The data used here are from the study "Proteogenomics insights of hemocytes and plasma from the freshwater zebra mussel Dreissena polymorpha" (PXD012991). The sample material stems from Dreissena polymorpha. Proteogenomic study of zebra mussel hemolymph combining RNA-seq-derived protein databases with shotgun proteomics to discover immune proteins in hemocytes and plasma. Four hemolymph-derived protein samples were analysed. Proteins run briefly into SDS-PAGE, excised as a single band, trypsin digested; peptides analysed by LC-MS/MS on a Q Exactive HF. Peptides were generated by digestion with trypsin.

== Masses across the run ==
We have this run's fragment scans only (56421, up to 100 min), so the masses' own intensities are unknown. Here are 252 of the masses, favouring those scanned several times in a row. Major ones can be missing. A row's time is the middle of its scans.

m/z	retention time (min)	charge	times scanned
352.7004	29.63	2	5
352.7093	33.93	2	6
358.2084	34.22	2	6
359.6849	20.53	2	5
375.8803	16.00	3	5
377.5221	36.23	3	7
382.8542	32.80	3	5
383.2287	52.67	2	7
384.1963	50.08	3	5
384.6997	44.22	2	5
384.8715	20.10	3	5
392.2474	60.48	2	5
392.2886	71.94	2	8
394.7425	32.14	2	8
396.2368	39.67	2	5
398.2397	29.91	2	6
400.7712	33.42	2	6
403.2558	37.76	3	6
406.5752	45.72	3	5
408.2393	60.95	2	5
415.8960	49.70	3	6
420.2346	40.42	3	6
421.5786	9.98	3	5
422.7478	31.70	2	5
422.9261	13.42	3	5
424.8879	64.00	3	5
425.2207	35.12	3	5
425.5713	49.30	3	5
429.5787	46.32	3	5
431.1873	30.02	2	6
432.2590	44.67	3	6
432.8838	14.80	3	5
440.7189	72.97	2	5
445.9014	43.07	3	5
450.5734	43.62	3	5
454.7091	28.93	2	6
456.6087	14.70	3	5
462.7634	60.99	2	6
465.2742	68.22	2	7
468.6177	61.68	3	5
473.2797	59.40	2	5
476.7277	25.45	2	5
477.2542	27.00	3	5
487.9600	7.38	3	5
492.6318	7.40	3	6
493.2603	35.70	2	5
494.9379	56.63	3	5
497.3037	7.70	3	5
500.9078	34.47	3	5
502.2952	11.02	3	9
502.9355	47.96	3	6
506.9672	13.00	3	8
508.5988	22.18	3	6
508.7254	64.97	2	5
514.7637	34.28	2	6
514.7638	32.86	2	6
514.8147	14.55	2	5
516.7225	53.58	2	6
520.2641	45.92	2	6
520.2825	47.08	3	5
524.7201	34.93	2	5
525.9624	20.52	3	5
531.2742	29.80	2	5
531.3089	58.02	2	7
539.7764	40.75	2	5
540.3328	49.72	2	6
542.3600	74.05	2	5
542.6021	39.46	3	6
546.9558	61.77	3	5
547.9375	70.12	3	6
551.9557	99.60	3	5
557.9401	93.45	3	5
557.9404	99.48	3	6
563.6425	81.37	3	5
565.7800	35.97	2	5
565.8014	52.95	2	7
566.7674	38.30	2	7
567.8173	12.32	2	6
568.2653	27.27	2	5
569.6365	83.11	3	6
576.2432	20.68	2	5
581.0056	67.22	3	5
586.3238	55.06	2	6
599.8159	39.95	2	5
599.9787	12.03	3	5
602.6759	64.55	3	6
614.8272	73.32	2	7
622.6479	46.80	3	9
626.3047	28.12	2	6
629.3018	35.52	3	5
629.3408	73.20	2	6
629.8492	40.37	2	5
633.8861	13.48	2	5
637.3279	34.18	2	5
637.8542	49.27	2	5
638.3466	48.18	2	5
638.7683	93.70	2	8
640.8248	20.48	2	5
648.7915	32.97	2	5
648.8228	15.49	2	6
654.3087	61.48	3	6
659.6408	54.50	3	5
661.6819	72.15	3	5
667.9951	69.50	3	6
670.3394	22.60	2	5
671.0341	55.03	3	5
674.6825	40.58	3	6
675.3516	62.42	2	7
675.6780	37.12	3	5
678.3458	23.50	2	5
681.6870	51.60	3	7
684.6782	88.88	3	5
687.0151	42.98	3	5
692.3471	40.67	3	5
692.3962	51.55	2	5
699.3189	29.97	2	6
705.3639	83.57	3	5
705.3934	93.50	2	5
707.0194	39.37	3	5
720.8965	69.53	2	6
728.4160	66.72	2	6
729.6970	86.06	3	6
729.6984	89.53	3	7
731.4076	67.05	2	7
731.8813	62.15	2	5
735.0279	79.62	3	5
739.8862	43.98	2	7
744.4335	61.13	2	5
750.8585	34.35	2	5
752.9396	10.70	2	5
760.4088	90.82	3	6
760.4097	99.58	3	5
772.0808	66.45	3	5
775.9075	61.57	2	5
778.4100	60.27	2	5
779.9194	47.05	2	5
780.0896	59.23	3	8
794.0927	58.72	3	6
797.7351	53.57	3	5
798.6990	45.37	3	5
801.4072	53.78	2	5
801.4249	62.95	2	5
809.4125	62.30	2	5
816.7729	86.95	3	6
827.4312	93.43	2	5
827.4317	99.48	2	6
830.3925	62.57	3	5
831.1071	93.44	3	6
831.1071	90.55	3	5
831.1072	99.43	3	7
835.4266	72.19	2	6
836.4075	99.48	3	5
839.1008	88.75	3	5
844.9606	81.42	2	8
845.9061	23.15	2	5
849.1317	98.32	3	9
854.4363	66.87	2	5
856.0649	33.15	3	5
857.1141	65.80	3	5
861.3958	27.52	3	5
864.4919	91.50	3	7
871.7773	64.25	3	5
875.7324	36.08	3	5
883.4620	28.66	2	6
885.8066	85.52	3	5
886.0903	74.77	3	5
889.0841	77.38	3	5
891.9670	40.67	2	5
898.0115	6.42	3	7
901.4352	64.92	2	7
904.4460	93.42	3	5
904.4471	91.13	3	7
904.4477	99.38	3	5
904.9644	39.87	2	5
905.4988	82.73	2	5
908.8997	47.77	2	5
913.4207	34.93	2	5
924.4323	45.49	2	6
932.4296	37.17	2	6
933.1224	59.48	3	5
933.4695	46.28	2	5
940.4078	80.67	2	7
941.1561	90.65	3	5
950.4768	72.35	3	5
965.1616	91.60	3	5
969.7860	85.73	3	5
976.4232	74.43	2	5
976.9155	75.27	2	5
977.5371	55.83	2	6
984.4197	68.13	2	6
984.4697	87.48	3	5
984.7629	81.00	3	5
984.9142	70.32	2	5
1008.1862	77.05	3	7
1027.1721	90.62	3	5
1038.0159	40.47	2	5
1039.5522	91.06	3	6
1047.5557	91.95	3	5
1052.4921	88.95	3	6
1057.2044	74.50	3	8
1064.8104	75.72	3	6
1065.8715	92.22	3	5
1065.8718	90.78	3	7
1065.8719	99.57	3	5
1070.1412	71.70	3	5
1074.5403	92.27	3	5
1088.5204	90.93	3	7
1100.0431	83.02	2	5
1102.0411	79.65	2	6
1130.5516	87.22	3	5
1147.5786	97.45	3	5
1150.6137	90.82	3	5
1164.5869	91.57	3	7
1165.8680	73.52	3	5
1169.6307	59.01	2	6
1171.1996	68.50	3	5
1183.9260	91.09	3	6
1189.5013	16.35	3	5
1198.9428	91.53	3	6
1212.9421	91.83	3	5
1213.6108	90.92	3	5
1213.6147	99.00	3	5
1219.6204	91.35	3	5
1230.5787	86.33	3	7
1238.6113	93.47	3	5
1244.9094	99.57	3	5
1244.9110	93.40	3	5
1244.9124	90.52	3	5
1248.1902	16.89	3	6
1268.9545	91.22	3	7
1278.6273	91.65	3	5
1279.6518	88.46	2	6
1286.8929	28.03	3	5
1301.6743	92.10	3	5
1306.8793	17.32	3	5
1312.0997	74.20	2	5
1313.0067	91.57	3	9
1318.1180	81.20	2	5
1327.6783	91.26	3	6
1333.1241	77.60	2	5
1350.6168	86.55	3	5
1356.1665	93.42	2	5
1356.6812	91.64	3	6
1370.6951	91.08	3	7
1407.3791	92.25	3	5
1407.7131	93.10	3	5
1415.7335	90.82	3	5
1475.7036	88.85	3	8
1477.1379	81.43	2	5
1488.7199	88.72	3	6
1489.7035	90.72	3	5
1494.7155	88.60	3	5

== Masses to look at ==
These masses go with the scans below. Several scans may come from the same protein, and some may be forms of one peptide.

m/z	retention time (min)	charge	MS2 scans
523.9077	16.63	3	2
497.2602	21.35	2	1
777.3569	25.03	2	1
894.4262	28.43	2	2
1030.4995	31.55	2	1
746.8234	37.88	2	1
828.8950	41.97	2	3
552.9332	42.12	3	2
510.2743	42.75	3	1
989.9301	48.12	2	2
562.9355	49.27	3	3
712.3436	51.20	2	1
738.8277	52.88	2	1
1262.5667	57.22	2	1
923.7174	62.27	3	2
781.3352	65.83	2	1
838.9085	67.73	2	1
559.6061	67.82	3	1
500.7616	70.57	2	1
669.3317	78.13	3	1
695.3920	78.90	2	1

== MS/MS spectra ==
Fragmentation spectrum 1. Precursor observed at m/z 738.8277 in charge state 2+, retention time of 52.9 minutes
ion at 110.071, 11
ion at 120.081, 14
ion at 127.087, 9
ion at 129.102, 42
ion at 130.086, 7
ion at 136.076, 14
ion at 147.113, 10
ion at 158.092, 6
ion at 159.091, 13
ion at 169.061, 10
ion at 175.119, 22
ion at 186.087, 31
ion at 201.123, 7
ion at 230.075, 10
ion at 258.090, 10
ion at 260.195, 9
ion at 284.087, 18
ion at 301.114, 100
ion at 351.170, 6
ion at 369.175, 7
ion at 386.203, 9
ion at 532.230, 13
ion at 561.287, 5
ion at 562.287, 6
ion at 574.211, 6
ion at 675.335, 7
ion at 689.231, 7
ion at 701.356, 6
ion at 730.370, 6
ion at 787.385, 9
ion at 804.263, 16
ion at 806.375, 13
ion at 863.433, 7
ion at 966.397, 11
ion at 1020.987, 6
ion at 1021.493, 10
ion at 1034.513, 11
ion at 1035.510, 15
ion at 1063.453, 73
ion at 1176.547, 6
Peptide call: ANDLPC[+57.0215]MNADDLK
ID confidence: very strong, 99%
Peak annotations:
  129.102 y1-H2O
  130.086 y1-NH3
  147.113 y1
  158.092 a2
  169.061 b2-NH3
  186.087 b2
  230.075 int ND
  258.090 int PC[+57.0215]
  260.195 y2
  284.087 b3-NH3
  301.114 b3
  532.230 y9(2+)
  561.287 y5
  574.211 int PC[+57.0215]MNA
  675.335 y6
  806.375 y7
  966.397 y8
  1063.453 y9
  1176.547 y10

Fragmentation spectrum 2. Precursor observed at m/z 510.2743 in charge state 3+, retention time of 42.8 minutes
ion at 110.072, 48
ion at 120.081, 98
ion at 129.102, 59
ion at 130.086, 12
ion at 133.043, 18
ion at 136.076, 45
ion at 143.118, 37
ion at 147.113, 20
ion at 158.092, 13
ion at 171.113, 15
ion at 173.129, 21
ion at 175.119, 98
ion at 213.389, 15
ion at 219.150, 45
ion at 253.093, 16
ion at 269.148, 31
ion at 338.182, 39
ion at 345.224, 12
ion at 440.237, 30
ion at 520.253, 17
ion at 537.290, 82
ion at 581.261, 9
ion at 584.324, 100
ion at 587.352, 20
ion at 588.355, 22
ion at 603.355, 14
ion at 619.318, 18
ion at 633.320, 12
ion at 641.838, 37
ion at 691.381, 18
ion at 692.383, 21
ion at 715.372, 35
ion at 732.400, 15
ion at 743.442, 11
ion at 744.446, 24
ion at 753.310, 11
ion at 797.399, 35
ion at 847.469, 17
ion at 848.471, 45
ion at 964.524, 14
Peptide call: VFDTRLPYPGAHR
ID confidence: very strong, 99%
Peak annotations:
  110.072 immonium H
  120.081 immonium F
  136.076 immonium Y
  158.092 y1-NH3
  175.119 y1
  219.150 a2
  269.148 y5(2+)
  440.237 y4
  520.253 int FDTR
  537.290 y5
  584.324 y10(2+)
  619.318 b5
  633.320 y11-NH3(2+)
  641.838 y11(2+)
  715.372 y12(2+)
  732.400 b6
  797.399 y7

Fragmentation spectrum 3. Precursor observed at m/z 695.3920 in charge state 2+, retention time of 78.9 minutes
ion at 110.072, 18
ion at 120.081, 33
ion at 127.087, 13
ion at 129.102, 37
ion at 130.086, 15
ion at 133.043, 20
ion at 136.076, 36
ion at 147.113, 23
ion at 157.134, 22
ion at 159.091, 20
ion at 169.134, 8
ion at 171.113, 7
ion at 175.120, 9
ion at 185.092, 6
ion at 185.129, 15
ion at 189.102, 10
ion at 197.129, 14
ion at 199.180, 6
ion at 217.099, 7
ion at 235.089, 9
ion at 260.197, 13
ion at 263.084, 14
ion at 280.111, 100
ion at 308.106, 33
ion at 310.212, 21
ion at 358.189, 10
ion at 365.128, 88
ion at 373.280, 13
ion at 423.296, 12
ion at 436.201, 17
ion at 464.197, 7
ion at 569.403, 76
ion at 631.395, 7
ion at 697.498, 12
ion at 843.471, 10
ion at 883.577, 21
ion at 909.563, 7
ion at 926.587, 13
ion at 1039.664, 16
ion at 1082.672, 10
Peptide call: C[+57.0215]FGVWK[+43.0058]PVLLK
ID confidence: weak, 60%
Peak annotations:
  120.081 immonium F
  129.102 y1-H2O
  130.086 y1-NH3
  133.043 a1
  147.113 y1
  159.091 immonium W
  169.134 int PV-CO
  197.129 int PV
  260.197 y2
  280.111 a2
  308.106 b2
  310.212 int PVL
  358.189 int WK[+43.0058]
  365.128 b3
  373.280 y3
  423.296 int PVLL
  436.201 a4
  464.197 b4
  569.403 y5
  909.563 y7-NH3
  926.587 y7
  1082.672 y9

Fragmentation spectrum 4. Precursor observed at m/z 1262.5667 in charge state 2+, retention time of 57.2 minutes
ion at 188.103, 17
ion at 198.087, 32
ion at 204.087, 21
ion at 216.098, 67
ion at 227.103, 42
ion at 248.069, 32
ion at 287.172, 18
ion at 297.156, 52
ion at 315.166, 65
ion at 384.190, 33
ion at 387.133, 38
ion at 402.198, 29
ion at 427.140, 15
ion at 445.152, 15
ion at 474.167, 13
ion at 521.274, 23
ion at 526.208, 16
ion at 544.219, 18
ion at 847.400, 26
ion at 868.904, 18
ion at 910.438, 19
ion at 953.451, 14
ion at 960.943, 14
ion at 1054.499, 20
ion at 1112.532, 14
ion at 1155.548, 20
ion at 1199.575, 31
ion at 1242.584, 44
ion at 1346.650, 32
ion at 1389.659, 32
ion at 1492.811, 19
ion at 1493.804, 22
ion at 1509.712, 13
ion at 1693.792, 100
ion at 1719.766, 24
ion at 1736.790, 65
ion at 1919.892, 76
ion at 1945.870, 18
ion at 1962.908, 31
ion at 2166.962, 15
Peptide call: NTVSC[+57.0215]PEPSYFSTTTC[+57.0215]K[+43.0058]C[+57.0215]TLK
ID confidence: strong, 85%
Peak annotations:
  188.103 a2
  198.087 b2-H2O
  216.098 b2
  227.103 int PE
  248.069 int SC[+57.0215]
  287.172 a3
  297.156 b3-H2O
  315.166 b3
  384.190 b4-H2O
  387.133 int C[+57.0215]PE
  402.198 b4
  474.167 int SC[+57.0215]PE
  521.274 y4
  544.219 b5-H2O
  868.904 y14(2+)
  953.451 y7
  1054.499 y8
  1155.548 y9
  1242.584 y10
  1389.659 y11
  1719.766 y14-NH3
  1736.790 y14
  1945.870 y16-NH3
  1962.908 y16

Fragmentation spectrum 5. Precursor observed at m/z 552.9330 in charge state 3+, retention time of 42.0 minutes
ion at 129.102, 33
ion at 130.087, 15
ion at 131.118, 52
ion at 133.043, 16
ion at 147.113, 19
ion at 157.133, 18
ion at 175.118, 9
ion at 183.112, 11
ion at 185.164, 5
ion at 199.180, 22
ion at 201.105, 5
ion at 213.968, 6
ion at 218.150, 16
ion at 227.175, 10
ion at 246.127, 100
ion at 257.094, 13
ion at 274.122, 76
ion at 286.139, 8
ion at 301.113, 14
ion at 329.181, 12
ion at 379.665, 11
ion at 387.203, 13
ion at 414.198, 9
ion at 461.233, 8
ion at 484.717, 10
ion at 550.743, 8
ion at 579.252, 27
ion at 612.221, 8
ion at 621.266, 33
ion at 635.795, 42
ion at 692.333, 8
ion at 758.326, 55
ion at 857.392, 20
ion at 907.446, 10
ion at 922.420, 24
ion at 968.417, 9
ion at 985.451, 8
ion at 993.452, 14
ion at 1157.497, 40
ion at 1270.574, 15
Peptide call: IC[+57.0215]ILGDQVHC[+57.0215]DQAK
ID confidence: very strong, 99%
Peak annotations:
  129.102 y1-H2O
  130.087 y1-NH3
  133.043 immonium C(cam)
  147.113 y1
  199.180 int IL-CO
  218.150 y2
  227.175 int IL
  246.127 a2
  274.122 b2
  286.139 int LGD
  301.113 int GDQ
  329.181 y3-NH3
  379.665 y6(2+)
  387.203 b3
  414.198 int LGDQ
  461.233 y4
  484.717 y8-NH3(2+)
  550.743 y9(2+)
  579.252 y10(2+)
  621.266 y5
  635.795 y11(2+)
  692.333 y12(2+)
  758.326 y6
  857.392 y7
  968.417 y8-NH3
  985.451 y8
  1157.497 y10
  1270.574 y11

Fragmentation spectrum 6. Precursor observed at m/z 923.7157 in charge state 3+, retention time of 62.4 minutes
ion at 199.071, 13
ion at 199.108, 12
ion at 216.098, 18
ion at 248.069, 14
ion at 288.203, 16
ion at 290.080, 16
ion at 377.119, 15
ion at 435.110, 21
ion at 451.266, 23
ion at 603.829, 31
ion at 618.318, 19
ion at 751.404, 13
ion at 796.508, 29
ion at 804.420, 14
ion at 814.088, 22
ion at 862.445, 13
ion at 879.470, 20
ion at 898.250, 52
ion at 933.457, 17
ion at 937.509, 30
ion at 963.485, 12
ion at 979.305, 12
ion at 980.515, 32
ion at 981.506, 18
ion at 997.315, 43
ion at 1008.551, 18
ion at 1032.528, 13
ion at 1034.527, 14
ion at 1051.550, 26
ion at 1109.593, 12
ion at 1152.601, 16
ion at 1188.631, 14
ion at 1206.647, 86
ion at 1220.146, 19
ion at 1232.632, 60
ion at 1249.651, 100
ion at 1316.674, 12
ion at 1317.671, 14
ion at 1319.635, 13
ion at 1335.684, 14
Peptide call: C[+57.0215]GGC[+57.0215]C[+57.0215]TSDVFSC[+57.0215]EPTATQEK[+43.0058]YLR
ID confidence: strong, 90%
Peak annotations:
  199.108 int PT
  248.069 int SC[+57.0215]
  288.203 y2
  290.080 int C[+57.0215]E
  435.110 b4
  451.266 y3
  751.404 y5
  862.445 y6-NH3
  879.470 y6
  898.250 b8
  963.485 y7-NH3
  979.305 b9-H2O
  980.515 y7
  997.315 b9
  1034.527 y8-NH3
  1051.550 y8
  1152.601 y9
  1232.632 y10-NH3
  1249.651 y10

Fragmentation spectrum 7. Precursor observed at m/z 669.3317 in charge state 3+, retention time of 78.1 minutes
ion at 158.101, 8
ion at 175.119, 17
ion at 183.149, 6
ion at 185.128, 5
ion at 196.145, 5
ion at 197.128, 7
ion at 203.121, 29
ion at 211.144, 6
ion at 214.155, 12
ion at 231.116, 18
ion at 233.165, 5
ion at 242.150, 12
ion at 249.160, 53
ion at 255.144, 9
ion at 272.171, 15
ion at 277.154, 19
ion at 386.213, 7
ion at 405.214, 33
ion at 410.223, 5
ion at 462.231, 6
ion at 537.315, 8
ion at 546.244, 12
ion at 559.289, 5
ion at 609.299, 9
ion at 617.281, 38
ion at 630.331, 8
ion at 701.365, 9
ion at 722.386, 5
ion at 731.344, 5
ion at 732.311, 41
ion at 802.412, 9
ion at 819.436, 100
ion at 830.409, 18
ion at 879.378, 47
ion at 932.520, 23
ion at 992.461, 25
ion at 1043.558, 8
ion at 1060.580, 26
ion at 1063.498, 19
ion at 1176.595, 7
Peptide call: MVVTGAAAEIALFDAC[+57.0215]NPR
ID confidence: very strong, 99%
Peak annotations:
  175.119 y1
  185.128 int IA
  203.121 a2
  231.116 b2
  255.144 y2-NH3
  272.171 y2
  386.213 y3
  546.244 y4
  559.289 b6
  617.281 y5
  630.331 b7
  701.365 b8
  732.311 y6
  802.412 a9
  830.409 b9
  879.378 y7
  992.461 y8
  1063.498 y9

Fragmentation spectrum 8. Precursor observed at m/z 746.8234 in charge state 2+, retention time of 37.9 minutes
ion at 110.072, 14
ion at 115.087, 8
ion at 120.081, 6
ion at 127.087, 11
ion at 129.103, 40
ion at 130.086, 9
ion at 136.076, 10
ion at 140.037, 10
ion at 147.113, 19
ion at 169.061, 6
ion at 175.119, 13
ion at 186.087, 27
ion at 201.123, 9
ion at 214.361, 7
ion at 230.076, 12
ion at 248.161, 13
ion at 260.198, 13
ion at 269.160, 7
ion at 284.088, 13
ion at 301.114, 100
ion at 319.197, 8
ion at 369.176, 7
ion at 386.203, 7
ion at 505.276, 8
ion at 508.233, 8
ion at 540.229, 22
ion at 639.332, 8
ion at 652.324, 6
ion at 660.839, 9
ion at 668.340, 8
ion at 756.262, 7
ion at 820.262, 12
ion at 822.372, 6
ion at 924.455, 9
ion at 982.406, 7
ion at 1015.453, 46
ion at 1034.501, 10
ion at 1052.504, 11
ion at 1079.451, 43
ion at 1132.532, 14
Compared with scan 1, this peptide measures about 15.99 Da heavier. Shared peaks include scan 1's b2, b3, y1 and y2. Moved by the same mass, divided by the ion's charge: scan 1's y7 to 822.372, y8 to 982.406, y9 to 1079.451, y9(2+) to 540.229.
Peptide call: ANDLPC[+57.0215]M[+15.9949]NADDLK
ID confidence: very strong, 99%
Peak annotations:
  129.103 y1-H2O
  130.086 y1-NH3
  147.113 y1
  169.061 b2-NH3
  186.087 b2
  230.076 int ND
  260.198 y2
  284.088 b3-NH3
  301.114 b3
  508.233 y9-CH4SO(2+)
  540.229 y9(2+)
  822.372 y7
  982.406 y8
  1015.453 y9-CH4SO
  1079.451 y9

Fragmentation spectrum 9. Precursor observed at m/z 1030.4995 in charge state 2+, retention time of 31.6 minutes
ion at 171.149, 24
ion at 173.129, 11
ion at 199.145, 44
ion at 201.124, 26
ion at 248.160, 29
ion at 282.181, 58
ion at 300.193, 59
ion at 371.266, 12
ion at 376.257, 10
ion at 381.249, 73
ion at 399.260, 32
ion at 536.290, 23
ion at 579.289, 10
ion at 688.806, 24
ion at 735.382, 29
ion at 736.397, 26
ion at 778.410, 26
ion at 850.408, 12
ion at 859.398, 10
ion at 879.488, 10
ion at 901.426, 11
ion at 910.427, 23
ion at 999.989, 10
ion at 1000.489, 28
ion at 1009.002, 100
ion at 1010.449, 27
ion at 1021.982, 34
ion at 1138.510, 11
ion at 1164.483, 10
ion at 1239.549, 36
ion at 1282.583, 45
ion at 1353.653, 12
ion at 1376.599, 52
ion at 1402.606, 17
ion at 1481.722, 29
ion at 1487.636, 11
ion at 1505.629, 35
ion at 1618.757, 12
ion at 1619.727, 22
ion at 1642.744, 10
Peptide call: no confident match

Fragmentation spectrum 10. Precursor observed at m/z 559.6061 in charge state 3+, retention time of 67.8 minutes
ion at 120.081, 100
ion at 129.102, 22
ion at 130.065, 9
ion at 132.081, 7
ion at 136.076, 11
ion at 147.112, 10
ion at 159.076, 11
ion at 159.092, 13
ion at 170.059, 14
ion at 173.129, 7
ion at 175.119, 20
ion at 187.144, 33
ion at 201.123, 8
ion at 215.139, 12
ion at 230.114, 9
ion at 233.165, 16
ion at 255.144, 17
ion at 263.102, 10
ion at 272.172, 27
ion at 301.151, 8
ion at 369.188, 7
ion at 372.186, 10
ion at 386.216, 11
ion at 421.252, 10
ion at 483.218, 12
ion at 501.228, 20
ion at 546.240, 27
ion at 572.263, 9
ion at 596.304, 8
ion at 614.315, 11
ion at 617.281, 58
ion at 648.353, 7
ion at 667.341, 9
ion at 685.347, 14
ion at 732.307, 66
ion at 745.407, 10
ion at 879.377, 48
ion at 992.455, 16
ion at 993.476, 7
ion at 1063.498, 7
Against scan 7, this peptide measures about 329.18 Da lighter. The peaks in common include that scan's y2, y3, y4, y5, y6, y7, y8 and y9. Moved by the same mass: scan 7's b6 to 230.114 (b3 here), b7 to 301.151 (b4 here), b8 to 372.186 (b5 here), b9 to 501.228 (b6 here).
Peptide call: TGAAAEIALFDAC[+57.0215]NPR
ID confidence: very strong, 99%
Peak annotations:
  120.081 immonium F
  159.076 b2
  175.119 y1
  230.114 b3
  255.144 y2-NH3
  263.102 int FD
  272.172 y2
  301.151 b4
  369.188 y3-NH3
  372.186 b5
  386.216 y3
  483.218 b6-H2O
  501.228 b6
  546.240 y4
  596.304 b7-H2O
  614.315 b7
  617.281 y5
  667.341 b8-H2O
  685.347 b8
  732.307 y6
  879.377 y7
  992.455 y8
  1063.498 y9

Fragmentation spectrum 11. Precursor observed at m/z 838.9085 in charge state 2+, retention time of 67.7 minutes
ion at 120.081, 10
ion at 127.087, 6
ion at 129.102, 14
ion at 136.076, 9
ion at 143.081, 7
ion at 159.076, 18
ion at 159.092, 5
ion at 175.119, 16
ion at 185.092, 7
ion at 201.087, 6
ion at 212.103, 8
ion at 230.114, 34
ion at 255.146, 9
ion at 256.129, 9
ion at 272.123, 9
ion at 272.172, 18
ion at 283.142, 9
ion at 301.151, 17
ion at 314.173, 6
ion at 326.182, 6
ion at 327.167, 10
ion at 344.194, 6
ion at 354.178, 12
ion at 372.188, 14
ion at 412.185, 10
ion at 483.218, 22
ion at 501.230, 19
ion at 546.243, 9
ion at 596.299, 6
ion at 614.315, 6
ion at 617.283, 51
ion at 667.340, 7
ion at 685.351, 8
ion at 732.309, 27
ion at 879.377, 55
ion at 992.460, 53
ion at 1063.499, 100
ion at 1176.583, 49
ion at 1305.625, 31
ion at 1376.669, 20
Same neutral mass as scan 10, in a different charge state and at about the same time. Shared peaks include that scan's y1, y2, y4, y5, y6, y7, y8 and y9.
Peptide call: TGAAAEIALFDAC[+57.0215]NPR
ID confidence: very strong, 99%
Peak annotations:
  120.081 immonium F
  143.081 int AA
  159.076 b2
  175.119 y1
  201.087 int AE
  212.103 b3-H2O
  230.114 b3
  255.146 y2-NH3
  272.123 int AAE
  272.172 y2
  283.142 b4-H2O
  301.151 b4
  314.173 int AEI
  344.194 a5
  354.178 b5-H2O
  372.188 b5
  483.218 b6-H2O
  501.230 b6
  546.243 y4
  596.299 b7-H2O
  614.315 b7
  617.283 y5
  667.340 b8-H2O
  685.351 b8
  732.309 y6
  879.377 y7
  992.460 y8
  1063.499 y9
  1176.583 y10
  1305.625 y11
  1376.669 y12

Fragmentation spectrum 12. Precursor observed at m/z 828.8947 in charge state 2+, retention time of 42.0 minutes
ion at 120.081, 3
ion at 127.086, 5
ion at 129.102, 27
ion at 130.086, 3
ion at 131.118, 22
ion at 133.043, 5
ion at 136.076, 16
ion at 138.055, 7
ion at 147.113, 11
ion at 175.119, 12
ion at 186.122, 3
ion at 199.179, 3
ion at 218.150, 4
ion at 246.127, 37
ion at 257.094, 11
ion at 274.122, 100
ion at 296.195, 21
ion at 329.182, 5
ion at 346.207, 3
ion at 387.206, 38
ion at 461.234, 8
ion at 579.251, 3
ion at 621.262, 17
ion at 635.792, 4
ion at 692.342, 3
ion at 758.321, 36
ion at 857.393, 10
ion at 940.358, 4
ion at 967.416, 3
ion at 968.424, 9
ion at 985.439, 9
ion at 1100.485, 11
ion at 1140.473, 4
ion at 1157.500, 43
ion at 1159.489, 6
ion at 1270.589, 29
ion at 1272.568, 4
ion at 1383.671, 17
Same neutral mass as scan 5, in a different charge state and at about the same time. The peaks in common include that scan's y6, y7, y8, y10, y10(2+), y11, y11(2+) and y12(2+).
Peptide call: IC[+57.0215]ILGDQVHC[+57.0215]DQAK
ID confidence: very strong, 99%
Peak annotations:
  129.102 y1-H2O
  130.086 y1-NH3
  133.043 immonium C(cam)
  147.113 y1
  218.150 y2
  246.127 a2
  274.122 b2
  329.182 y3-NH3
  346.207 y3
  387.206 b3
  461.234 y4
  579.251 y10(2+)
  621.262 y5
  635.792 y11(2+)
  692.342 y12(2+)
  758.321 y6
  857.393 y7
  968.424 y8-NH3
  985.439 y8
  1100.485 y9
  1140.473 y10-NH3
  1157.500 y10
  1270.589 y11
  1383.671 y12

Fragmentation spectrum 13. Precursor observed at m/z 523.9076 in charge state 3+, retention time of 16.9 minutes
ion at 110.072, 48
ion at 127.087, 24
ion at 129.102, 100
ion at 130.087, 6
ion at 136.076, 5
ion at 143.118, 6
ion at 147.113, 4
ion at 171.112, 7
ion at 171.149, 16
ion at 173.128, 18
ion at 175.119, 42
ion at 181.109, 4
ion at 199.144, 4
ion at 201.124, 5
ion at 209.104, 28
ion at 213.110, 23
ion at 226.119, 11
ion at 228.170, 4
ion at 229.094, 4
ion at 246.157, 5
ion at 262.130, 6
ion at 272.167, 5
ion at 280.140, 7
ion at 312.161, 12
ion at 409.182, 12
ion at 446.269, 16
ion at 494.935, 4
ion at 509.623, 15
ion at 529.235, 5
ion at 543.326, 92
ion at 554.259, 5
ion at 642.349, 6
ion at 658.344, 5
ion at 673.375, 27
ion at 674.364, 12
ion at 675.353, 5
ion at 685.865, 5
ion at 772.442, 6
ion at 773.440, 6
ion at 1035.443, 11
Peptide call: HAAEQNNM[+15.9949]DPSIAR
ID confidence: very strong, 99%
Peak annotations:
  110.072 immonium H
  173.128 int SI-CO
  175.119 y1
  181.109 a2
  201.124 int SI
  209.104 b2
  229.094 int NN
  246.157 y2
  262.130 b3-H2O
  272.167 y5(2+)
  280.140 b3
  409.182 b4
  446.269 y4
  543.326 y5
  658.344 y6

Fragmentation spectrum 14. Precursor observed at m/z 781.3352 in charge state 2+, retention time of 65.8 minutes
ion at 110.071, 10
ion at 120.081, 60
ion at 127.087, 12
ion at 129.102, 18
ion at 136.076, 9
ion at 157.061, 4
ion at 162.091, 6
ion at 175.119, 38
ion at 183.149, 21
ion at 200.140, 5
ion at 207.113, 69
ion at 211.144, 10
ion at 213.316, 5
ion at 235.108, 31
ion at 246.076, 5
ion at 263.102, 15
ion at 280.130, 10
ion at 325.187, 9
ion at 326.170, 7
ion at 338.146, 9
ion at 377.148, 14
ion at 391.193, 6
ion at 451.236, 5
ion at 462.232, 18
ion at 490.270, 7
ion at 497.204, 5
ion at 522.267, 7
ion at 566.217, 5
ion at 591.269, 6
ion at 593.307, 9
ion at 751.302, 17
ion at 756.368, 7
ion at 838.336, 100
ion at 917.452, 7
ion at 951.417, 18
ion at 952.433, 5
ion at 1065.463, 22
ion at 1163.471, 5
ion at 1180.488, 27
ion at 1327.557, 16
Peptide call: SFFDNISC[+57.0215]EATDR
ID confidence: very strong, 99%
Peak annotations:
  120.081 immonium F
  175.119 y1
  207.113 a2
  235.108 b2
  263.102 int FD
  377.148 int FDN
  391.193 y3
  462.232 y4
  497.204 b4
  591.269 y5
  751.302 y6
  838.336 y7
  951.417 y8
  1065.463 y9
  1163.471 y10-NH3
  1180.488 y10
  1327.557 y11

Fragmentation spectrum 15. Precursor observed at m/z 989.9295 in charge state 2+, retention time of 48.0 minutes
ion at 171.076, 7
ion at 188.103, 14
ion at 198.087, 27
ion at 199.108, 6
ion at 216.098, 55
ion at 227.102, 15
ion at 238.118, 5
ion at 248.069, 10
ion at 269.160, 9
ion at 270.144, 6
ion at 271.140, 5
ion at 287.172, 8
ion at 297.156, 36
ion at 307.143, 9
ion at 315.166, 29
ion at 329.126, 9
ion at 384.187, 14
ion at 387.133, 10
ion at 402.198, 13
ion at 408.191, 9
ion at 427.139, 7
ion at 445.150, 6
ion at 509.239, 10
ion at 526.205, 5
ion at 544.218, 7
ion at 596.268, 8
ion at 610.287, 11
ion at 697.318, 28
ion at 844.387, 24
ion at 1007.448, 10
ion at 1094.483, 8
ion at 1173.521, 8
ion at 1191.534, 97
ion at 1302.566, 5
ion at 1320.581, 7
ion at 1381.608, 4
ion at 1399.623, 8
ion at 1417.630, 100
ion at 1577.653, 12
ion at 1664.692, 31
Compared with scan 4, this peptide measures about 545.27 Da lighter. The peaks in common include that scan's b2, b3 and b4. Shifted by that mass, divided by the ion's charge: that scan's y9 to 610.287 (y5 here), y10 to 697.318 (y6 here), y11 to 844.387 (y7 here), y14 to 1191.534 (y10 here), y14(2+) to 596.268 (y10(2+) here).
Peptide call: NTVSC[+57.0215]PEPSYFSTTTC[+57.0215]K
ID confidence: very strong, 99%
Peak annotations:
  188.103 a2
  198.087 b2-H2O
  199.108 int PE-CO
  216.098 b2
  227.102 int PE
  248.069 int SC[+57.0215]
  287.172 a3
  297.156 b3-H2O
  307.143 y2
  315.166 b3
  384.187 b4-H2O
  387.133 int C[+57.0215]PE
  402.198 b4
  408.191 y3
  509.239 y4
  544.218 b5-H2O
  596.268 y10(2+)
  610.287 y5
  697.318 y6
  844.387 y7
  1007.448 y8
  1094.483 y9
  1173.521 y10-H2O
  1191.534 y10
  1302.566 y11-H2O
  1320.581 y11
  1399.623 y12-H2O
  1417.630 y12
  1577.653 y13
  1664.692 y14

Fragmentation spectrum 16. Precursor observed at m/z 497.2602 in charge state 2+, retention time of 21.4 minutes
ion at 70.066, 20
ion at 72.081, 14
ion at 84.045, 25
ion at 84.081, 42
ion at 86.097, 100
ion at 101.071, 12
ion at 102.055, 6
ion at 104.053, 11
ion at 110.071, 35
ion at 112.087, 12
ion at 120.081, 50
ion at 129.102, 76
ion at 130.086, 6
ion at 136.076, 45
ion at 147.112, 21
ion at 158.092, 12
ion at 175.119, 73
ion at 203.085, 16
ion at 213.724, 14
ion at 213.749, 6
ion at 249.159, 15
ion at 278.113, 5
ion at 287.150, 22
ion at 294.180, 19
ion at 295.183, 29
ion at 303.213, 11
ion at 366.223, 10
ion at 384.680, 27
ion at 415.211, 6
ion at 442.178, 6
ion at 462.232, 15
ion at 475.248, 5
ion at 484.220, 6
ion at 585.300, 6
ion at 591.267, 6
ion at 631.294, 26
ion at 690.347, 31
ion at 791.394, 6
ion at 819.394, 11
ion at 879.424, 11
Peptide call: FRVETGER
ID confidence: very strong, 98%
Peak annotations:
  72.081 immonium V
  84.045 immonium E-H2O
  102.055 immonium E
  112.087 immonium R-NH3
  120.081 immonium F
  158.092 y1-NH3
  175.119 y1
  287.150 b2-NH3
  415.211 y7-NH3(2+)
  462.232 y4
  591.267 y5
  690.347 b6
  791.394 a7
  819.394 b7

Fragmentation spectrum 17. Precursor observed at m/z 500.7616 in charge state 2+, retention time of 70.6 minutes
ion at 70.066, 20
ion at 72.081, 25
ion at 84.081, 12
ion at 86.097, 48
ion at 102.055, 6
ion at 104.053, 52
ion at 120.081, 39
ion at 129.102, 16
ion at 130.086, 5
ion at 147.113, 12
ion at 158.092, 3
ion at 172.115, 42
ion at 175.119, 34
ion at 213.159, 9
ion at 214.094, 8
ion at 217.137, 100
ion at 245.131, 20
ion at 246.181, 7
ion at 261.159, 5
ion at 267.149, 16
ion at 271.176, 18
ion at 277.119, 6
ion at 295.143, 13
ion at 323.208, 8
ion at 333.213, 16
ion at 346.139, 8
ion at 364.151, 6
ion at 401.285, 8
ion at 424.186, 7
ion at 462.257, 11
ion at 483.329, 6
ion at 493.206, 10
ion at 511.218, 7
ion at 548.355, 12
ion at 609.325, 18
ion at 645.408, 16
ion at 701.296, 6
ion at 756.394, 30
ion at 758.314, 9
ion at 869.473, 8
Peptide call: MLFFESVK
ID confidence: very strong, 99%
Peak annotations:
  72.081 immonium V
  84.081 immonium K-NH3
  86.097 immonium L/I
  102.055 immonium E
  104.053 immonium M
  120.081 immonium F
  129.102 y1-H2O
  130.086 y1-NH3
  147.113 y1
  217.137 a2
  245.131 b2
  246.181 y2
  261.159 int LF
  267.149 int FF-CO
  277.119 int FE
  295.143 int FF
  333.213 y3
  346.139 int FES-H2O
  364.151 int FES
  424.186 int FFE
  462.257 y4
  511.218 int FFES
  609.325 y5
  756.394 y6
  869.473 y7
Probably mixed in: NERWDGVPFILR [z=3] - y1 175.119, y3 401.285, y4 548.355, y5 645.408, b5 701.296

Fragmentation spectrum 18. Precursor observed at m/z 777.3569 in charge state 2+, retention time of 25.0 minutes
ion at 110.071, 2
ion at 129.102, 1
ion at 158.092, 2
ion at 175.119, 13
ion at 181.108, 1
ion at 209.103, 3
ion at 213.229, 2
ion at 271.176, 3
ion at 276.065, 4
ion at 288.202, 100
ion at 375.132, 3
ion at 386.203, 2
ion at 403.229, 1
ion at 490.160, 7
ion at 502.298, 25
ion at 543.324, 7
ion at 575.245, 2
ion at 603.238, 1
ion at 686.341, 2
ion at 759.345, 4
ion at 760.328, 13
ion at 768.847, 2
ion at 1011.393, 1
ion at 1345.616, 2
Relative to scan 13, the neutral mass is about 16.00 Da lighter. The peaks in common include scan 13's b2, y1 and y5.
Peptide call: HAAEQNNMDPSIAR
ID confidence: weak, 60%
Peak annotations:
  110.071 immonium H
  158.092 y1-NH3
  175.119 y1
  181.108 a2
  209.103 b2
  543.324 y5
  768.847 p-NH3(2+)
  1011.393 b9
  1345.616 y12

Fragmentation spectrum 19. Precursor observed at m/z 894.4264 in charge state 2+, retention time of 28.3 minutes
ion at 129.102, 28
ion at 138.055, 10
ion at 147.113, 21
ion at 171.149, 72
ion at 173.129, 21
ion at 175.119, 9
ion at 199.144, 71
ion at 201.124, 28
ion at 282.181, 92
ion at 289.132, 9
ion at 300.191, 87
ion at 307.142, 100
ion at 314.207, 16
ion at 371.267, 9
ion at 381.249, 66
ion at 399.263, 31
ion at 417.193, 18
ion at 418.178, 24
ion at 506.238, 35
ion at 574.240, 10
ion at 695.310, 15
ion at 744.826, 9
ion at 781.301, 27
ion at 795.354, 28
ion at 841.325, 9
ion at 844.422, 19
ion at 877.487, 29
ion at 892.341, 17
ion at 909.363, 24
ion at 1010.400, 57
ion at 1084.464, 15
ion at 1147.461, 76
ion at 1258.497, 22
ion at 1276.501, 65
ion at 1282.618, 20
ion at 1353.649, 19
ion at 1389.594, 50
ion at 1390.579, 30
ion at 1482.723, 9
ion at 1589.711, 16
Peptide call: VVTVIEHTQC[+57.0215]DAQC[+57.0215]K
ID confidence: very strong, 99%
Peak annotations:
  129.102 y1-H2O
  147.113 y1
  171.149 a2
  173.129 int VT-CO
  199.144 b2
  201.124 int VT
  282.181 b3-H2O
  289.132 y2-H2O
  300.191 b3
  307.142 y2
  314.207 int TVI
  371.267 a4
  381.249 b4-H2O
  399.263 b4
  417.193 y3-H2O
  418.178 y3-NH3
  506.238 y4
  574.240 y9(2+)
  695.310 y11(2+)
  744.826 y12(2+)
  781.301 y6
  795.354 y13(2+)
  892.341 y7-NH3
  909.363 y7
  1010.400 y8
  1147.461 y9
  1258.497 y10-H2O
  1276.501 y10
  1282.618 b11
  1353.649 b12
  1389.594 y11
  1589.711 y13

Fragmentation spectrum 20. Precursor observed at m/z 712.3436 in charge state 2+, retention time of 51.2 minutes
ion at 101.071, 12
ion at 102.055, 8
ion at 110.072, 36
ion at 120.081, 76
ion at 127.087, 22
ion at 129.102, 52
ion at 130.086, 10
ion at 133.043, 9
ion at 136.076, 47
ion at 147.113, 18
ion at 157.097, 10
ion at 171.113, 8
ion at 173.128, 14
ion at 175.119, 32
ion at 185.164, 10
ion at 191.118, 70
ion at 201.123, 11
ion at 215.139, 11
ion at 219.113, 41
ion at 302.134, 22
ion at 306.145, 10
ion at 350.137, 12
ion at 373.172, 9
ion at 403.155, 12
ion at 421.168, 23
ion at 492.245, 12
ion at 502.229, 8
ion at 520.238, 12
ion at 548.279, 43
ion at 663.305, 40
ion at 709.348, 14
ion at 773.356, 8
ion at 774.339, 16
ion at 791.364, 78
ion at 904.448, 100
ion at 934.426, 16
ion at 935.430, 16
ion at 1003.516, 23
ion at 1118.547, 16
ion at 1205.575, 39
Peptide call: AFSDVIQDANTSR
ID confidence: very strong, 99%
Peak annotations:
  101.071 immonium Q
  120.081 immonium F
  175.119 y1
  191.118 a2
  219.113 b2
  302.134 int SDV
  306.145 b3
  350.137 int FSD
  421.168 b4
  492.245 a5
  502.229 b5-H2O
  520.238 b5
  548.279 y5
  663.305 y6
  773.356 y7-H2O
  774.339 y7-NH3
  791.364 y7
  904.448 y8
  1003.516 y9
  1118.547 y10
  1205.575 y11

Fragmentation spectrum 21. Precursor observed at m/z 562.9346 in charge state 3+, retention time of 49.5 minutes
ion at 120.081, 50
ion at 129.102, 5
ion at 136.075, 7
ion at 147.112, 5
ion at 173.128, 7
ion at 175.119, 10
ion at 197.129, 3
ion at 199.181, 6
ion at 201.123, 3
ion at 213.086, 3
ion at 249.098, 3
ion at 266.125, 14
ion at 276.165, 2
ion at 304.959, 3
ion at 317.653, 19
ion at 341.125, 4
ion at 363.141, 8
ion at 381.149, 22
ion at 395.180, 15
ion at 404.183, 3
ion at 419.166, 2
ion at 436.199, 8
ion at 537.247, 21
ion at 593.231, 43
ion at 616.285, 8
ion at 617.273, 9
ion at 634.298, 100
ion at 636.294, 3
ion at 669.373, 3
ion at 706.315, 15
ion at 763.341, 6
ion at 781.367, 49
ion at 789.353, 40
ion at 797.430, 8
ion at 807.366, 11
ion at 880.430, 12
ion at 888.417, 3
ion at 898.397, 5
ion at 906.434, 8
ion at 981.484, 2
Peptide call: HQDPDITVFPTC[+57.0215]TR
ID confidence: very strong, 99%
Peak annotations:
  120.081 immonium F
  173.128 int TV-CO
  175.119 y1
  201.123 int TV
  213.086 int DP
  249.098 b2-NH3
  266.125 b2
  276.165 y2
  317.653 y5(2+)
  363.141 b3-H2O
  381.149 b3
  395.180 b7-H2O(2+)
  404.183 b7(2+)
  419.166 y3-NH3
  436.199 y3
  537.247 y4
  593.231 b5
  616.285 y5-H2O
  617.273 y5-NH3
  634.298 y5
  706.315 b6
  781.367 y6
  789.353 b7-H2O
  807.366 b7
  880.430 y7
  888.417 b8-H2O
  906.434 b8
  981.484 y8

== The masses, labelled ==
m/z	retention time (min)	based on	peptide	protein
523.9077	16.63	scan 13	HAAEQNNM[+15.9949]DPSIAR	Exocyst complex component (A0A9D4IY01)
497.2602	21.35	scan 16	FRVETGER	GTPase-activating Rap/Ran-GAP domain-like protein 3 (A0A9D4JEC3)
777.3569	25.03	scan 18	HAAEQNNMDPSIAR (uncertain)	Exocyst complex component (A0A9D4IY01), if the peptide is right
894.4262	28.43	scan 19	VVTVIEHTQC[+57.0215]DAQC[+57.0215]K	Platelet-derived growth factor (PDGF) family profile domain-containing protein (A0A9D4QTC7)
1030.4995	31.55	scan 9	unknown	-
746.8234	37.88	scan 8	ANDLPC[+57.0215]M[+15.9949]NADDLK	Ribosomal protein (A0A9D4CQ79)
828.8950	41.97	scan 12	IC[+57.0215]ILGDQVHC[+57.0215]DQAK	Ribosomal protein (A0A9D4CQ79)
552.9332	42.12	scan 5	IC[+57.0215]ILGDQVHC[+57.0215]DQAK	Ribosomal protein (A0A9D4CQ79)
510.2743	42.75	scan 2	VFDTRLPYPGAHR	Platelet-derived growth factor (PDGF) family profile domain-containing protein (A0A9D4QTC7)
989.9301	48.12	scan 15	NTVSC[+57.0215]PEPSYFSTTTC[+57.0215]K	Platelet-derived growth factor (PDGF) family profile domain-containing protein (A0A9D4QTC7)
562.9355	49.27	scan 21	HQDPDITVFPTC[+57.0215]TR	Platelet-derived growth factor (PDGF) family profile domain-containing protein (A0A9D4QTC7)
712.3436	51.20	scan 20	AFSDVIQDANTSR	GTPase-activating Rap/Ran-GAP domain-like protein 3 (A0A9D4JEC3)
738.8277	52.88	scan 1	ANDLPC[+57.0215]MNADDLK	Ribosomal protein (A0A9D4CQ79)
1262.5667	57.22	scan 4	NTVSC[+57.0215]PEPSYFSTTTC[+57.0215]K[+43.0058]C[+57.0215]TLK	Platelet-derived growth factor (PDGF) family profile domain-containing protein (A0A9D4QTC7)
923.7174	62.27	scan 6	C[+57.0215]GGC[+57.0215]C[+57.0215]TSDVFSC[+57.0215]EPTATQEK[+43.0058]YLR	Platelet-derived growth factor (PDGF) family profile domain-containing protein (A0A9D4QTC7)
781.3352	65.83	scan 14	SFFDNISC[+57.0215]EATDR	Uncharacterized protein (A0A9D4DW72)
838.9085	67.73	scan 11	TGAAAEIALFDAC[+57.0215]NPR	Platelet-derived growth factor (PDGF) family profile domain-containing protein (A0A9D4QTC7)
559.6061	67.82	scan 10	TGAAAEIALFDAC[+57.0215]NPR	Platelet-derived growth factor (PDGF) family profile domain-containing protein (A0A9D4QTC7)
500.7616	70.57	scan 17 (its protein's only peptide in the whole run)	MLFFESVK	26S proteasome non-ATPase regulatory subunit 8 (A0A9D4R311) (rests on one peptide)
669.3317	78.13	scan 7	MVVTGAAAEIALFDAC[+57.0215]NPR	Platelet-derived growth factor (PDGF) family profile domain-containing protein (A0A9D4QTC7)
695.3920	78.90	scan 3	C[+57.0215]FGVWK[+43.0058]PVLLK (uncertain)	Platelet-derived growth factor (PDGF) family profile domain-containing protein (A0A9D4QTC7), if the peptide is right

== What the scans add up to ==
- Scans 1, 5, 8 and 12: 2 peptides of Ribosomal protein (DPMN_054621, A0A9D4CQ79). These scans cover residues 60-86 of its 212 residues.
- Scans 2, 4, 6, 7, 10, 11, 15, 19 and 21: 8 peptides of Platelet-derived growth factor (PDGF) family profile domain-containing protein (DPMN_116218, A0A9D4QTC7). These scans cover residues 66-84, 93-106, 110-145, 153-167 and 218-238 of its 363 residues. Scan 3 may belong here too.
- Scans 16 and 20: 2 peptides of GTPase-activating Rap/Ran-GAP domain-like protein 3 (DPMN_137012, A0A9D4JEC3). These scans cover residues 94-101 and 450-462 of its 858 residues.